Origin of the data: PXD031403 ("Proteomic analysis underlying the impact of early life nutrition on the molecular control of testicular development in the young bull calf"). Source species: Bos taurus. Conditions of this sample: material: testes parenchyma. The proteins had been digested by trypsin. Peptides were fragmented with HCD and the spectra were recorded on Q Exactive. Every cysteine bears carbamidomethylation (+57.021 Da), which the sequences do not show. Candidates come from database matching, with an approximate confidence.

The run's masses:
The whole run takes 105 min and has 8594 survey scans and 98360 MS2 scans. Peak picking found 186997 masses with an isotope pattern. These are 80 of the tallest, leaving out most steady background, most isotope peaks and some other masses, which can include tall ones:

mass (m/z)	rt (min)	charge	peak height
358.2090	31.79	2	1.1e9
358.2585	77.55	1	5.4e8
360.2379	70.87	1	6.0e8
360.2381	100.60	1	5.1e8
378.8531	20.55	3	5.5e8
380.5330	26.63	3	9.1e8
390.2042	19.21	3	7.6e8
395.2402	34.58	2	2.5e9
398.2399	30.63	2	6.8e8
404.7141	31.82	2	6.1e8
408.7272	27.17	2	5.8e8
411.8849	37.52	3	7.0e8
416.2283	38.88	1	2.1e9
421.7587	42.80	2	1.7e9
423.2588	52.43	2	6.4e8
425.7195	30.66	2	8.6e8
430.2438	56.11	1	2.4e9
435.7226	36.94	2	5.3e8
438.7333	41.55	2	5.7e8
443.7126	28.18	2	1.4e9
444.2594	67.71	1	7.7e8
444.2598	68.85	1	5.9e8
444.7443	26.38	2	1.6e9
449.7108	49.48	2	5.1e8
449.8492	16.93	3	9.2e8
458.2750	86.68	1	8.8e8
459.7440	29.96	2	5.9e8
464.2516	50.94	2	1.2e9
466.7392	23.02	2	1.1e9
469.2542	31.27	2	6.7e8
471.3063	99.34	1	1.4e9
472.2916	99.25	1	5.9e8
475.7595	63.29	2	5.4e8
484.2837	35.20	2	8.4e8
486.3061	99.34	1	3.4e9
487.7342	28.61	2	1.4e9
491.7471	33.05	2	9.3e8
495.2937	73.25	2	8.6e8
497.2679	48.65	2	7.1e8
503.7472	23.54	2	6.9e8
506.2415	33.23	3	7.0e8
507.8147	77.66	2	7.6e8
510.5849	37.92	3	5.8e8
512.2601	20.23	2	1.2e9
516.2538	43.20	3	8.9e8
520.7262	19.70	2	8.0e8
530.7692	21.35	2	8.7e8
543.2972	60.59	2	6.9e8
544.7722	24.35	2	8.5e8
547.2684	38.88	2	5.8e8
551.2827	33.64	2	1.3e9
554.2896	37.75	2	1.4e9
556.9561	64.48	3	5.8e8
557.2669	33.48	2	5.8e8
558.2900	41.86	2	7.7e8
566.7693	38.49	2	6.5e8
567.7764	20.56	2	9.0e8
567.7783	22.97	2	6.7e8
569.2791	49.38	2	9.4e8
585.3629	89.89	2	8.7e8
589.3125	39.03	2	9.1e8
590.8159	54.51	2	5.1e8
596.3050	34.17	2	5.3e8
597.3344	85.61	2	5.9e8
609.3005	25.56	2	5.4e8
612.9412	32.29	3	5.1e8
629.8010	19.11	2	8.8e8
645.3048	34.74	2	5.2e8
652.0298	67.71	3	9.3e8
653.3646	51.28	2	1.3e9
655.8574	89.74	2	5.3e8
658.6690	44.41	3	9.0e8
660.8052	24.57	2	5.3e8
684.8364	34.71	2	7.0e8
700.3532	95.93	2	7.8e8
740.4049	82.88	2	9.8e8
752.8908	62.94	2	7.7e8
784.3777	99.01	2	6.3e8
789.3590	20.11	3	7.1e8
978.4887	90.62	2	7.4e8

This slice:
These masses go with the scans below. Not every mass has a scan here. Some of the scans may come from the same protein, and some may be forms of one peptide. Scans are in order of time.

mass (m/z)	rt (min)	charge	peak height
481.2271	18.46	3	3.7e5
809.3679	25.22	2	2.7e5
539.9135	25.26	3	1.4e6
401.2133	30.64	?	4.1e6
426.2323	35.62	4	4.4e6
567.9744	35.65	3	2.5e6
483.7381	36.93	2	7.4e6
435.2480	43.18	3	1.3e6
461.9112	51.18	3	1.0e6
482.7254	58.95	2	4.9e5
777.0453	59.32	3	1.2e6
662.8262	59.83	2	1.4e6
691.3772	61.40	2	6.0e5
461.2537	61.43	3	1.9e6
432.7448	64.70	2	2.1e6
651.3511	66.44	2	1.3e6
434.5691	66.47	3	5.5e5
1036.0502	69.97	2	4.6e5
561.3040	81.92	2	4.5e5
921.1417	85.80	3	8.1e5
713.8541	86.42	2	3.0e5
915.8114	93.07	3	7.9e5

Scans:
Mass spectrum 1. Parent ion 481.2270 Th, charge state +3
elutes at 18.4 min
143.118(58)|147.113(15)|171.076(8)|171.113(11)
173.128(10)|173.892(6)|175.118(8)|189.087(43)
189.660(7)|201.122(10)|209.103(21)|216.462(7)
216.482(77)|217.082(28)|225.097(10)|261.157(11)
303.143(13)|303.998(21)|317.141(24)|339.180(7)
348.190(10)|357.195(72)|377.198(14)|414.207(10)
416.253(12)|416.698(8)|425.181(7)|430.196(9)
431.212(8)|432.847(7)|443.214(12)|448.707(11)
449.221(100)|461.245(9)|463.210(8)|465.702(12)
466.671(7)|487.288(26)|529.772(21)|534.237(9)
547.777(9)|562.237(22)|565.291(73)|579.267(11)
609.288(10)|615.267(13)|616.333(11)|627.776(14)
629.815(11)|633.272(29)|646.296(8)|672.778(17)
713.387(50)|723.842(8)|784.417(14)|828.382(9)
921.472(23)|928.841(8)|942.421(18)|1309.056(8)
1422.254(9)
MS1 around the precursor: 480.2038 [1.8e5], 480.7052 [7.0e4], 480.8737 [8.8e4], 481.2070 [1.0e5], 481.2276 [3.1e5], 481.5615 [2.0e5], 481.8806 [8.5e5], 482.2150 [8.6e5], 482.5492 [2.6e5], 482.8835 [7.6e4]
What each peak is: {"147.113": "y1+ +K", "261.157": "y2+ +N", "828.382": "y7+", "942.421": "y8+ +N", "579.267": "y10++ +SQ", "171.113": "b2+ +GL", "609.288": "y5-NH3+", "463.210": "y8-NH3++", "627.776": "y11-NH3++", "143.118": "a2+"}
Interpretation: GLNSQNSDDHLNK 75%

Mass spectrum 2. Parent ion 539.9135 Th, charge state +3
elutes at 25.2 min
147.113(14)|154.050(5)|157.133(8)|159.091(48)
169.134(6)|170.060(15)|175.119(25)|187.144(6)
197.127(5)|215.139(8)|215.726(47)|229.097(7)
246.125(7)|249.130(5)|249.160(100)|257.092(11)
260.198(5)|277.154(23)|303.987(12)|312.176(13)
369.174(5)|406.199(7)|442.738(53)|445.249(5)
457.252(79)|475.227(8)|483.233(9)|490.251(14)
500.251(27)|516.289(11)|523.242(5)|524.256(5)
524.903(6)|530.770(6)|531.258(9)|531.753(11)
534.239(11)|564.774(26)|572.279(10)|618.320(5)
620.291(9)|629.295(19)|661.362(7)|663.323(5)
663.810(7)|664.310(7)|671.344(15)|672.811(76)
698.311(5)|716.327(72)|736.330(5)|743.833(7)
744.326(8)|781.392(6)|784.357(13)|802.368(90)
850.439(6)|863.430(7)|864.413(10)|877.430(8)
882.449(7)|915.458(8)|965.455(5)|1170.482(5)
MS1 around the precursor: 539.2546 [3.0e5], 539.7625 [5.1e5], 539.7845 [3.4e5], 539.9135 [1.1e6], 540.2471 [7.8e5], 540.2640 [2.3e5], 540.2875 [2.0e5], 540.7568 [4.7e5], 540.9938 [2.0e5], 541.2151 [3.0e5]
What each peak is: {"175.119": "y1+ +R", "475.227": "y5+", "671.344": "y7+ +PV", "442.738": "y9++ +GR", "500.251": "y10++ +D", "564.774": "y11++ +E", "629.295": "y12++ +E", "672.811": "y13++ +S", "716.327": "y14++ +S", "620.291": "y12-H2O++", "663.810": "y13-H2O++", "246.125": "a2+", "534.239": "precursor-NH3+++", "159.091": "imm(W)", "664.310": "y13-H2O++ M+1"}
Interpretation: WSSEEDGRPVAGGDR 99%
Likely co-fragmented peptide: YIETDPANR [z=2] - b2+ 277.154, b3+ 406.199, y4+ 457.252, y5+ 572.279, y7+ 802.368, y8+ 915.458

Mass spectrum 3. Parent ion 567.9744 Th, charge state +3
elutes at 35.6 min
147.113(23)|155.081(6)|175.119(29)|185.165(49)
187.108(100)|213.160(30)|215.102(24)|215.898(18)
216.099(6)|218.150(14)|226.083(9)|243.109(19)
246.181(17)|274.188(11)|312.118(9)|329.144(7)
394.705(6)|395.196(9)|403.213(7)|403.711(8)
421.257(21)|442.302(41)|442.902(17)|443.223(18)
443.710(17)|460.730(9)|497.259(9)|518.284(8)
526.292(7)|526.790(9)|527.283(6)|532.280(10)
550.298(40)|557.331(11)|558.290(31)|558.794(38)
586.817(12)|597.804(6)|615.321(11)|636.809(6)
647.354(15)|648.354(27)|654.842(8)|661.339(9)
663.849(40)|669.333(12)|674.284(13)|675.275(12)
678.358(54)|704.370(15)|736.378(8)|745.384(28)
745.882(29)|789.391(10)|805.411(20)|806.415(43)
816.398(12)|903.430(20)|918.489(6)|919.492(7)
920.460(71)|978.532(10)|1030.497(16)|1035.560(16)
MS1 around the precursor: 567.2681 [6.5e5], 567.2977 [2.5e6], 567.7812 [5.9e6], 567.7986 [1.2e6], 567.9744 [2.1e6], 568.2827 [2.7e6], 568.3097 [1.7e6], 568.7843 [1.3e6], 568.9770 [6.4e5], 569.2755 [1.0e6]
What each peak is: {"147.113": "y1+ +K", "218.150": "y2+ +A", "532.280": "y5+ +NAE", "669.333": "y6+ +H", "978.532": "y9+ +PVI", "1035.560": "y10+ +G", "518.284": "y10++", "586.817": "y11++ +H", "615.321": "y12++ +G", "663.849": "y13++ +P", "442.902": "y13+++", "745.384": "y14++ +Y", "497.259": "y14+++", "213.160": "b2+ +VI", "678.358": "b13++", "654.842": "y13-H2O++", "736.378": "y14-H2O++", "185.165": "a2+", "745.882": "y14++ M+1"}
Interpretation: VIYPGHGPVIHNAEAK 99%
Likely co-fragmented peptide: DVNQQEFVR [z=2] - y1+ 175.119, b2+ 215.102, y2+ 274.188, b3+ 329.144, y3+ 421.257, y4+ 550.298, y6+ 806.415, y7+ 920.460

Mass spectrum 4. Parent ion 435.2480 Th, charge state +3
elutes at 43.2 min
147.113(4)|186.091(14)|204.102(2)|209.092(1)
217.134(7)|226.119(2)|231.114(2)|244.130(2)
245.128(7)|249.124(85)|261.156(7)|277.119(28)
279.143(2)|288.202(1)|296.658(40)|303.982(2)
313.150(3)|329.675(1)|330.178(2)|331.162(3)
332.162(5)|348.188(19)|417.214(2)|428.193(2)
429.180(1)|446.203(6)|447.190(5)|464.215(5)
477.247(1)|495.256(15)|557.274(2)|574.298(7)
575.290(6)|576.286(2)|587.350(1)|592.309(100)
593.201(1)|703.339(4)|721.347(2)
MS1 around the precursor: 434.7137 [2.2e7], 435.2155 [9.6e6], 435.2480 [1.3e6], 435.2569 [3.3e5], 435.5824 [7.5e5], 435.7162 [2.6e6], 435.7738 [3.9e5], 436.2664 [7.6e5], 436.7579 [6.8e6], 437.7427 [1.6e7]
What each peak is: {"147.113": "y1+ +K"}
Interpretation: MAQHNVLLHLK 60%
Likely co-fragmented peptide: FEPFSNK [z=2] - y2+ 261.156, b2+ 277.119, y3+ 348.188, y4+ 495.256, y5+ 592.309, y6+ 721.347

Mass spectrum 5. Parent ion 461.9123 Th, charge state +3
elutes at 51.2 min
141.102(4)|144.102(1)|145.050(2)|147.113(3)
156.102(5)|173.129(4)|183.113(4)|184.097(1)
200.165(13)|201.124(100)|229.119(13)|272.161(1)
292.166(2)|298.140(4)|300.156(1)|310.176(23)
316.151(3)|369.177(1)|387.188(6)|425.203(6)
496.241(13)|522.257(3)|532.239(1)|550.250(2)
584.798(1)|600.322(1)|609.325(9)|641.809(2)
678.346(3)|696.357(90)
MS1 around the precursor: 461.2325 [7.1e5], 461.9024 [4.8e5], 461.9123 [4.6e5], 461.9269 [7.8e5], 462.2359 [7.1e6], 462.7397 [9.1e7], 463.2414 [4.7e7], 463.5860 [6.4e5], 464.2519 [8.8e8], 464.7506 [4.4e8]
What each peak is: none made
Interpretation: DQFNNHIQLVR 60%
Likely co-fragmented peptide: DISLADYK [z=2] - y1+ 147.113, b2+ 229.119, y2+ 310.176, b3+ 316.151, y3+ 425.203, y4+ 496.241, y5+ 609.325, y6+ 696.357

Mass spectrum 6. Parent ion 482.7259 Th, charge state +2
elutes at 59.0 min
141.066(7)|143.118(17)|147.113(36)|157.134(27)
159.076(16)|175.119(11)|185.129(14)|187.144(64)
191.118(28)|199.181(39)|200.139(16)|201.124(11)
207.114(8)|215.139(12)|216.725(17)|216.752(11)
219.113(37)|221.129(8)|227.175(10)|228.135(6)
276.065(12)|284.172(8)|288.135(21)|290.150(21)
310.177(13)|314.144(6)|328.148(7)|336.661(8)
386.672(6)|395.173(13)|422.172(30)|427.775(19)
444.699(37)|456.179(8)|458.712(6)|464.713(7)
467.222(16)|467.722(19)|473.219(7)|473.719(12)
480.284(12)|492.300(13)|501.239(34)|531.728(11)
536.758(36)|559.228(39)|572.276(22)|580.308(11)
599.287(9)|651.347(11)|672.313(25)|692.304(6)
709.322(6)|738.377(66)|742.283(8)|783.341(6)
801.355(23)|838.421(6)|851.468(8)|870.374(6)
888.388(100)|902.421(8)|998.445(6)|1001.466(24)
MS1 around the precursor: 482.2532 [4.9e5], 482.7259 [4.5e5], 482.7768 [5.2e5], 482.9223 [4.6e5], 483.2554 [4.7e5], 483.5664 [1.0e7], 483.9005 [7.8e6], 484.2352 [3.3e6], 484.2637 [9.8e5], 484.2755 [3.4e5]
What each peak is: none made
Interpretation: unidentified

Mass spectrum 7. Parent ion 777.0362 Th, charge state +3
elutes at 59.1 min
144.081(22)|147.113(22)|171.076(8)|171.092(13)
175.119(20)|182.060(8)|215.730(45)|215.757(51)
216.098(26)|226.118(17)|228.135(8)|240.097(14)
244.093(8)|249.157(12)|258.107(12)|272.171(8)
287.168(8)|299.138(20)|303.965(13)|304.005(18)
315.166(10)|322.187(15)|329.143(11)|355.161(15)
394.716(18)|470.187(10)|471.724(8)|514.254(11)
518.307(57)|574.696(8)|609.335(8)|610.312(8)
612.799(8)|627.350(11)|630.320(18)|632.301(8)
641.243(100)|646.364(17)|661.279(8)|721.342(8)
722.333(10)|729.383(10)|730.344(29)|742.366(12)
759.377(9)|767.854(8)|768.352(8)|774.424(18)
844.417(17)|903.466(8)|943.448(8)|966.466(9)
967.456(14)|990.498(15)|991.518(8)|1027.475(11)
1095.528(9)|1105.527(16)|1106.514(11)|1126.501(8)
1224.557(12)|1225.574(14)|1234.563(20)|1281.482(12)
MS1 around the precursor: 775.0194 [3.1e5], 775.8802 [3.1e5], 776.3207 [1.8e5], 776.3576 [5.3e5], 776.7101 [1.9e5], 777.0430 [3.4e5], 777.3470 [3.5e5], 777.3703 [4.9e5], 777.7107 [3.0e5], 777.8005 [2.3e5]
What each peak is: {"175.119": "y1+ +R", "322.187": "y2+ +F", "518.307": "y4+ +PV", "646.364": "y5+ +Q", "774.424": "y6+ +Q", "903.466": "y7+ +E", "990.498": "y8+ +S", "1105.527": "y9+ +D", "1234.563": "y10+ +E", "730.344": "y12++ +PQ", "216.098": "b3+ +SGA", "315.166": "b4+ +V", "514.254": "b6+ +QA", "627.350": "b7+ +L", "742.366": "b8+ +D", "1095.528": "b11+ +QPQ", "721.342": "y12-H2O++", "609.335": "b7-H2O+", "610.312": "b7-NH3+", "287.168": "a4+", "228.135": "internal-GAV", "355.161": "internal-PQE", "470.187": "internal-PQED"}
Interpretation: SGAVQALDQPQEDSEQQPVFR 90%

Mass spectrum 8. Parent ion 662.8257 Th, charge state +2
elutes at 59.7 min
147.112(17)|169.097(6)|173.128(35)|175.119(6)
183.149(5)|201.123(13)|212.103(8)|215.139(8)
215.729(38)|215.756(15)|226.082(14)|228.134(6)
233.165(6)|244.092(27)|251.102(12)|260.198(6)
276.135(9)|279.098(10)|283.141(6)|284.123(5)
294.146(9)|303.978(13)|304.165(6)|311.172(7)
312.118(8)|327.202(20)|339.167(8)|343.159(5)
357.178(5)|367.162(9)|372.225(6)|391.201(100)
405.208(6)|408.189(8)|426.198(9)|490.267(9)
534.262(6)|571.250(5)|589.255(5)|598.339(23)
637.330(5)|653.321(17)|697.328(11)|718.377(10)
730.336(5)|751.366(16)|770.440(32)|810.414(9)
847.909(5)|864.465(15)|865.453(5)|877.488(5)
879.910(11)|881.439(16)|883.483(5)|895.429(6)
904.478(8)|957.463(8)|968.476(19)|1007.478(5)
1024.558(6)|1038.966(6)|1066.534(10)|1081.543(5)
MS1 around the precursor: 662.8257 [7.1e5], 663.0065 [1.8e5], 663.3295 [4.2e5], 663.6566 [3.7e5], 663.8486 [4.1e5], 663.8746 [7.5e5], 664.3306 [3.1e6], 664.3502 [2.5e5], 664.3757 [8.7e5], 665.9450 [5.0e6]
What each peak is: {"147.112": "y1+ +K", "294.146": "y2+ +M[+15.9949]", "391.201": "y3+ +P", "490.267": "y4+ +V", "718.377": "y6+ +DL", "881.439": "y7+ +Y", "968.476": "y8+ +S", "1081.543": "y9+ +L", "244.092": "b2+ +EN", "357.178": "b3+ +L", "276.135": "y2-H2O+", "904.478": "y8-CH4SO+", "226.082": "b2-H2O+", "339.167": "b3-H2O+", "426.198": "b4-H2O+", "589.255": "b5-H2O+"}
Interpretation: ENLSYDLVPM[+15.9949]K 99%
Likely co-fragmented peptide: TKPADEEM[+15.9949]LFIYSHYK [z=3] - b3+ 327.202, y4+ 534.262, y5+ 697.328, y6+ 810.414

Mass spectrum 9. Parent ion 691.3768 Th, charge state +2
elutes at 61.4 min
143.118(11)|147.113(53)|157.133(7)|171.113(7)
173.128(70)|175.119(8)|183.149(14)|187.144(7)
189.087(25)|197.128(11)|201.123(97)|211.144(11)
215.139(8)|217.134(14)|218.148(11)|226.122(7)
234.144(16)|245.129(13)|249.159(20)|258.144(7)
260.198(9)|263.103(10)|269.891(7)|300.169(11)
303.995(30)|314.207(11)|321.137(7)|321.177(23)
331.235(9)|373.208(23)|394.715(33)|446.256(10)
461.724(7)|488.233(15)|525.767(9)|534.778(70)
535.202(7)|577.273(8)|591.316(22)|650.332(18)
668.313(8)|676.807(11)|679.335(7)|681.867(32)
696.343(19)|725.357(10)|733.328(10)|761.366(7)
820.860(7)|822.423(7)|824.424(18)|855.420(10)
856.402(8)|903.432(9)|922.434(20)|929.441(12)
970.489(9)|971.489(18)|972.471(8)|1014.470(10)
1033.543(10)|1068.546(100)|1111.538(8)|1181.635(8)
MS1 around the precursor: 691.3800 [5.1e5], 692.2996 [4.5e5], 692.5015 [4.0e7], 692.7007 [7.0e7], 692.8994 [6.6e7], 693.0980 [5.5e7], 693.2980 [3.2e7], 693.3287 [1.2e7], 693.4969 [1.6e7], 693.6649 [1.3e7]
What each peak is: {"147.113": "y1+ +K", "373.208": "y3+ +PE", "725.357": "y6+ +NTH", "824.424": "y7+ +V", "971.489": "y8+ +F", "1068.546": "y9+ +P", "534.778": "y9++", "1181.635": "y10+ +L", "591.316": "y10++", "201.123": "b2+ +TV", "314.207": "b3+ +L", "258.144": "y2-H2O+", "525.767": "y9-H2O++", "173.128": "a2+", "183.149": "internal-LP-CO", "211.144": "internal-LP", "217.134": "internal-PF-CO", "245.129": "internal-PF", "696.343": "internal-PFVNTH"}
Interpretation: TVLPFVNTHPEK 99%

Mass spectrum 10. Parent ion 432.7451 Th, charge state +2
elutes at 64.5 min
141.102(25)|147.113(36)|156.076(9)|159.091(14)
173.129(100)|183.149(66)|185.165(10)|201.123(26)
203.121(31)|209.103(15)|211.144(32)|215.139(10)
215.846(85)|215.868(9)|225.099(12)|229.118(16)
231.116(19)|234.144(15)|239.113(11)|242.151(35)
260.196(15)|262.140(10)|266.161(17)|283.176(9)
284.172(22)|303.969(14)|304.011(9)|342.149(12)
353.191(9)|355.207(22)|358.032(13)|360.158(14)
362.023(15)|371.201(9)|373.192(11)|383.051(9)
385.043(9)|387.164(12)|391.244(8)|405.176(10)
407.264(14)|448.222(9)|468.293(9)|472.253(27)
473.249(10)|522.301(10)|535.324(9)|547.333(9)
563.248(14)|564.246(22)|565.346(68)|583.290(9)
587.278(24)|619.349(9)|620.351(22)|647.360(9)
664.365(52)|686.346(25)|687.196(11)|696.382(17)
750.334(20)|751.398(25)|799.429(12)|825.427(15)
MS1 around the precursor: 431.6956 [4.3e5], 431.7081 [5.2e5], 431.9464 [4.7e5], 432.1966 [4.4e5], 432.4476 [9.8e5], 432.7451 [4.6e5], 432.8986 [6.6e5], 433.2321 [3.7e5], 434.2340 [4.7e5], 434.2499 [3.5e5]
What each peak is: {"147.113": "y1+ +K", "260.196": "y2+ +L", "407.264": "y3+ +F", "535.324": "y4+ +Q", "664.365": "y5+ +E", "201.123": "b2+ +SL", "587.278": "b5-H2O+", "173.129": "a2+", "387.164": "internal-EQF-H2O", "405.176": "internal-EQF"}
Interpretation: SLEQFLK 75%
Likely co-fragmented peptide: LQMVEMPLAHK [z=3] - b2+ 242.151, y2+ 284.172, y3+ 355.207, b3+ 373.192, y4+ 468.293, y5+ 565.346, y6+ 696.382, y7+ 825.427

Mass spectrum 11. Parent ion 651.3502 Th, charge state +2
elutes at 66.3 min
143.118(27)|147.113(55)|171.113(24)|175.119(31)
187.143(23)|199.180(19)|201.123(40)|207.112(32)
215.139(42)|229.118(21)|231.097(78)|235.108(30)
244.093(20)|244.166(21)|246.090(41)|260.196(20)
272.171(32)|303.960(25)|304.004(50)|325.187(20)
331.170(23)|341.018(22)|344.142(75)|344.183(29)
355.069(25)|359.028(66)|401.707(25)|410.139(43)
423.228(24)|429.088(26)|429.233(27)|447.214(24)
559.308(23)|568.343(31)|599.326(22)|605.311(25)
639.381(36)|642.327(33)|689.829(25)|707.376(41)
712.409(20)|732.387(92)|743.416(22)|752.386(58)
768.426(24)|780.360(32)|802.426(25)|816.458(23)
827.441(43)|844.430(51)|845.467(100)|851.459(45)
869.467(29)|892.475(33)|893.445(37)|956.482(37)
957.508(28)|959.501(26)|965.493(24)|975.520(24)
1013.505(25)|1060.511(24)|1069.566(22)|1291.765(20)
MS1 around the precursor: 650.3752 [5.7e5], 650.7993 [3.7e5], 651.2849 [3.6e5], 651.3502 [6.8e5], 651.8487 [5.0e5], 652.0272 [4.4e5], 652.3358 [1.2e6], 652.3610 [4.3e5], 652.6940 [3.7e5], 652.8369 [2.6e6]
What each peak is: {"147.113": "y1+ +K", "732.387": "y7+", "845.467": "y8+ +L", "229.118": "b2+ +ID", "344.142": "b3+ +D", "201.123": "a2+"}
Interpretation: IDDILGATDLQK 90%
Likely co-fragmented peptide: FSIEDLQAQPR [z=2] - y1+ 175.119, b2+ 235.108, y2+ 272.171, y5+ 599.326, y6+ 712.409, y7+ 827.441, y8+ 956.482, y9+ 1069.566

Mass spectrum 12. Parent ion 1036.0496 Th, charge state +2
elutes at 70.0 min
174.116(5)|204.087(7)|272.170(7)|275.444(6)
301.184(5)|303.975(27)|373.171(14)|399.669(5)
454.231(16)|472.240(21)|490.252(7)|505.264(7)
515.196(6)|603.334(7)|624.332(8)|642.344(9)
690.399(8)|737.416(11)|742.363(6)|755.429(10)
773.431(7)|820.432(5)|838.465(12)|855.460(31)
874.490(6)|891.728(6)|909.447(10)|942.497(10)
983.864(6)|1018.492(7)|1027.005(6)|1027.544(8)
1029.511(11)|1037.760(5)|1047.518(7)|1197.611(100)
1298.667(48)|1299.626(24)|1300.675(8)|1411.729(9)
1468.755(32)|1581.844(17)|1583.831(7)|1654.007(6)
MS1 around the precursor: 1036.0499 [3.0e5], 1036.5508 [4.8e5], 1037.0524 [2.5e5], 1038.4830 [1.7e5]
What each peak is: {"505.264": "y5+", "855.460": "y9+", "942.497": "y10+ +S", "1029.511": "y11+ +S", "1197.611": "y13+ +PA", "1298.667": "y14+ +T", "1411.729": "y15+ +L", "1468.755": "y16+ +G", "1581.844": "y17+ +L", "490.252": "b5+", "603.334": "b6+ +L", "773.431": "b8+ +GL", "874.490": "b9+ +T", "373.171": "b4-H2O+", "472.240": "b5-H2O+", "642.344": "b7-H2O+", "755.429": "b8-H2O+", "1027.544": "precursor-NH3++"}
Interpretation: STTTVLGLTPASSPGPVTDAAK 90%

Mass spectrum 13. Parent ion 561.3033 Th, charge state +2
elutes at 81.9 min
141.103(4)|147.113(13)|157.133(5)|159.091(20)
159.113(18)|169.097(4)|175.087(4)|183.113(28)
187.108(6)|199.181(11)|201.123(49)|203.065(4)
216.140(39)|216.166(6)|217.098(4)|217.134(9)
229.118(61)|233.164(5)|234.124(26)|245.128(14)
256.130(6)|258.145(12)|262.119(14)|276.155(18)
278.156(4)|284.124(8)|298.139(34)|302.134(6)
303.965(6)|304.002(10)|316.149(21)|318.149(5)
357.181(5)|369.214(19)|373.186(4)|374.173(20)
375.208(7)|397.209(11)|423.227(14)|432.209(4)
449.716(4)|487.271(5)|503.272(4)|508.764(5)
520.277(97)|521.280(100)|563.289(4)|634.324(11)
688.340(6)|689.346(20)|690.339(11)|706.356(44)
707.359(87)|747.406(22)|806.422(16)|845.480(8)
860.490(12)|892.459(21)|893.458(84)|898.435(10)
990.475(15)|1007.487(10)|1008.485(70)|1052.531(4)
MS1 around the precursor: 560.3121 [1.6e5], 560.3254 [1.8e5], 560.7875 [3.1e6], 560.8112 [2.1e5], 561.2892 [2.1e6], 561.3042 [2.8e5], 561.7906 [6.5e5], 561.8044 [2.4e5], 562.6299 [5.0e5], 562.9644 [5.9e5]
What each peak is: {"147.113": "y1+ +K", "278.156": "y2+ +M", "563.289": "y5+ +ADV", "634.324": "y6+ +A", "747.406": "y7+ +L", "860.490": "y8+ +I", "262.119": "b2+ +NF", "375.208": "b3+ +I", "234.124": "a2+"}
Interpretation: NFILAADVMK 90%
Likely co-fragmented peptide: IDSVWPFEK [z=2] - b2+ 229.118, y2+ 276.155, b3+ 316.149, y3+ 423.227, y4+ 520.277, y5+ 706.356, y7+ 892.459, y8+ 1007.487

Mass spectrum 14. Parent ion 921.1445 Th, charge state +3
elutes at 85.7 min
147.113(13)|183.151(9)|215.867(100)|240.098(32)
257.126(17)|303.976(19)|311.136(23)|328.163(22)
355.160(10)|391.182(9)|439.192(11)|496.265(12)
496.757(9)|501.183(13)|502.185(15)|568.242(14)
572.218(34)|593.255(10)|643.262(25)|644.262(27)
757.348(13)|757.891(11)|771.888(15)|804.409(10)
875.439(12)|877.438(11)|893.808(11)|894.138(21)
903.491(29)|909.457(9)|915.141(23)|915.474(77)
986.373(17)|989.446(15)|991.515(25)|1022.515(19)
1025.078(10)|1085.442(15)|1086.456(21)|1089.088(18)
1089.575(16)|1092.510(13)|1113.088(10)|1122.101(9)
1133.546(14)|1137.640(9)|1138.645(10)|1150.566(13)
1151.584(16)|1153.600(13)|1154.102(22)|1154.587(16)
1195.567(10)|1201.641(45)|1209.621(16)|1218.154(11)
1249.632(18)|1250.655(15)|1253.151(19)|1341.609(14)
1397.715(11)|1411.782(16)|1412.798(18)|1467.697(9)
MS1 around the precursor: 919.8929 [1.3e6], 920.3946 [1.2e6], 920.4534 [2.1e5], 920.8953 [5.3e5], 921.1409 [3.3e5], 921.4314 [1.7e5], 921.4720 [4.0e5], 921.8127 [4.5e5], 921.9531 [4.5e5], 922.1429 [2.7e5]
What each peak is: {"147.113": "y1+ +K", "991.515": "y9+", "496.265": "y9++", "1201.641": "y11+ +PL", "1411.782": "y13+ +PI", "903.491": "y17++", "1089.088": "y20++ +EEL", "1153.600": "y21++ +E", "1253.151": "y23++ +AQ", "257.126": "b2+ +QQ", "328.163": "b3+ +A", "877.438": "y8-NH3+", "240.098": "b2-NH3+", "311.136": "b3-NH3+", "439.192": "b4-NH3+", "568.242": "b5-NH3+", "1195.567": "b11-H2O+", "771.888": "b14-H2O++", "1249.632": "b23-H2O++", "915.141": "precursor-H2O+++", "915.474": "precursor-NH3+++", "1154.102": "y21++ M+1", "1412.798": "y13+ M+1"}
Interpretation: QQAQEEELGISHPIPLPSTAELM[+15.9949]VK 90%

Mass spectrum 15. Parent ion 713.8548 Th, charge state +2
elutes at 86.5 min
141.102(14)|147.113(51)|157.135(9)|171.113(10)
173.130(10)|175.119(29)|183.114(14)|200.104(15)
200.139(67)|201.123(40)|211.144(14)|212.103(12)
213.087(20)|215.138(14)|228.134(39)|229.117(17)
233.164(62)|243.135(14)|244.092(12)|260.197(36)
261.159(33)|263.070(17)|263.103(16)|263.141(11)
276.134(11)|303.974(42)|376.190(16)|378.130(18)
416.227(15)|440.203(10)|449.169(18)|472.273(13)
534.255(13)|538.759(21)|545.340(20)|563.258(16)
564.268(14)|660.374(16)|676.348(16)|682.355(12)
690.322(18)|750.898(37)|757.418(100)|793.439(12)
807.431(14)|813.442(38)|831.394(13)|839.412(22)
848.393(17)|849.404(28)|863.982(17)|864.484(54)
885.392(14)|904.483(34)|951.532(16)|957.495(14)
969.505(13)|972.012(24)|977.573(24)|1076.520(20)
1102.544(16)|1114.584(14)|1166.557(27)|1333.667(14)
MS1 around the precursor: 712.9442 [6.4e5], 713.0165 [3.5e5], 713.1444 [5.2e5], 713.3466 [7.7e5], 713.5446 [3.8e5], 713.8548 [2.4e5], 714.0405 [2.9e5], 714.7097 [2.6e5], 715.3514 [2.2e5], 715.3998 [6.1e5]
What each peak is: {"175.119": "y1+ +R", "545.340": "y5+", "660.374": "y6+ +D", "757.418": "y7+ +P", "904.483": "y8+ +F", "1166.557": "y10+ +DM[+15.9949]", "261.159": "b2+ +FL", "376.190": "b3+ +D", "233.164": "a2+"}
Interpretation: FLDM[+15.9949]FPDASLVR 99%

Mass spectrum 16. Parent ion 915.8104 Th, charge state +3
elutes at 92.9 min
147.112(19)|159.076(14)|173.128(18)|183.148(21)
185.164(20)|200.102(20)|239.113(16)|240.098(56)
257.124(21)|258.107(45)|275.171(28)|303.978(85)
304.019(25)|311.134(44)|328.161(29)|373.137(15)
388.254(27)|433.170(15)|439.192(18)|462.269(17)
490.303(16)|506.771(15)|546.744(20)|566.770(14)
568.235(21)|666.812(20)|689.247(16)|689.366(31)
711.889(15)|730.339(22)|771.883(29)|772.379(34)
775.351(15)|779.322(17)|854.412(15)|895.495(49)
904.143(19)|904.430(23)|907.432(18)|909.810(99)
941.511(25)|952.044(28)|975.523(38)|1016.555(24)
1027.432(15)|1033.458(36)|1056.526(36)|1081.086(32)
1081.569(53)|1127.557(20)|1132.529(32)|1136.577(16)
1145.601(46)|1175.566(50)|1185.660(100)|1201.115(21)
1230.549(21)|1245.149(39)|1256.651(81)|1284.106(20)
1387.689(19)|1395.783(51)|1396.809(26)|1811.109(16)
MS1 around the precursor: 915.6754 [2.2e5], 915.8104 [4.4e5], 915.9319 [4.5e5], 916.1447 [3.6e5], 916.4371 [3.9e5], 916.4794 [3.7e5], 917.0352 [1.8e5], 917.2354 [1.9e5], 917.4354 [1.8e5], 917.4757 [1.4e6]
Against scan 14, the neutral mass is about 16.00 Da lighter. Recurring here: scan 14's b2+, b3+ and y1+. Moved by the same mass, divided by the ion's charge: that scan's y9+ to 975.523, y11+ to 1185.660, y13+ to 1395.783, y17++ to 895.495, y20++ to 1081.086.
What each peak is: {"147.112": "y1+ +K", "490.303": "y4+ +LMV", "975.523": "y9+", "1185.660": "y11+ +PL", "1395.783": "y13+ +PI", "895.495": "y17++", "952.044": "y18++ +L", "1016.555": "y19++ +E", "1081.086": "y20++ +E", "1145.601": "y21++ +E", "1245.149": "y23++ +AQ", "257.124": "b2+ +QQ", "328.161": "b3+ +A", "1136.577": "y21-H2O++", "1201.115": "y22-NH3++", "239.113": "b2-H2O+", "240.098": "b2-NH3+", "311.134": "b3-NH3+", "439.192": "b4-NH3+", "568.235": "b5-NH3+", "666.812": "b12-H2O++", "771.883": "b14-H2O++", "772.379": "b14-NH3++", "909.810": "precursor-H2O+++", "200.102": "internal-QA"}
Interpretation: QQAQEEELGISHPIPLPSTAELMVK 99%
Likely co-fragmented peptide: GEADAMSLDGGYLYIAGK [z=2] - b3+ 258.107, y3+ 275.171, b4+ 373.137, y4+ 388.254, y9+ 941.511, y12+ 1256.651, y13+ 1387.689

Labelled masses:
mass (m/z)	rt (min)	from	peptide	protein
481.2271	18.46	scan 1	GLNSQNSDDHLNK (uncertain)	POM121C, if the peptide is right
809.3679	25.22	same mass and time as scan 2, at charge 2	WSSEEDGRPVAGGDR	INSL3
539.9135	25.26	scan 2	WSSEEDGRPVAGGDR	INSL3
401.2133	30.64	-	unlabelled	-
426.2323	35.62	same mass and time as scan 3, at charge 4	VIYPGHGPVIHNAEAK	LACTB2
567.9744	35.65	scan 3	VIYPGHGPVIHNAEAK	LACTB2
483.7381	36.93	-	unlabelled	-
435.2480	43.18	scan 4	MAQHNVLLHLK (uncertain)	LACTB2, if the peptide is right
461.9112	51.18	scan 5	DQFNNHIQLVR (uncertain)	RNF214, if the peptide is right
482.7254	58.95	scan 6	unlabelled	-
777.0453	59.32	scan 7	SGAVQALDQPQEDSEQQPVFR	SAAL1
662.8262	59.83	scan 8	ENLSYDLVPM[+15.9949]K	HSPH1
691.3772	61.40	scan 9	TVLPFVNTHPEK	ITGB2
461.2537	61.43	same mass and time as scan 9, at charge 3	TVLPFVNTHPEK	ITGB2
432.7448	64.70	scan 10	SLEQFLK (uncertain)	CD14, if the peptide is right
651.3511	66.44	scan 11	IDDILGATDLQK	ARMCX1
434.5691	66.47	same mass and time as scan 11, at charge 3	IDDILGATDLQK	ARMCX1
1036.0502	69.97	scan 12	STTTVLGLTPASSPGPVTDAAK	POM121C
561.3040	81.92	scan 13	NFILAADVMK	CPSF1
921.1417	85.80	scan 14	QQAQEEELGISHPIPLPSTAELM[+15.9949]VK	DMRT1
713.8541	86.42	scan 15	FLDM[+15.9949]FPDASLVR	SUPV3L1
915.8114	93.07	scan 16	QQAQEEELGISHPIPLPSTAELMVK	DMRT1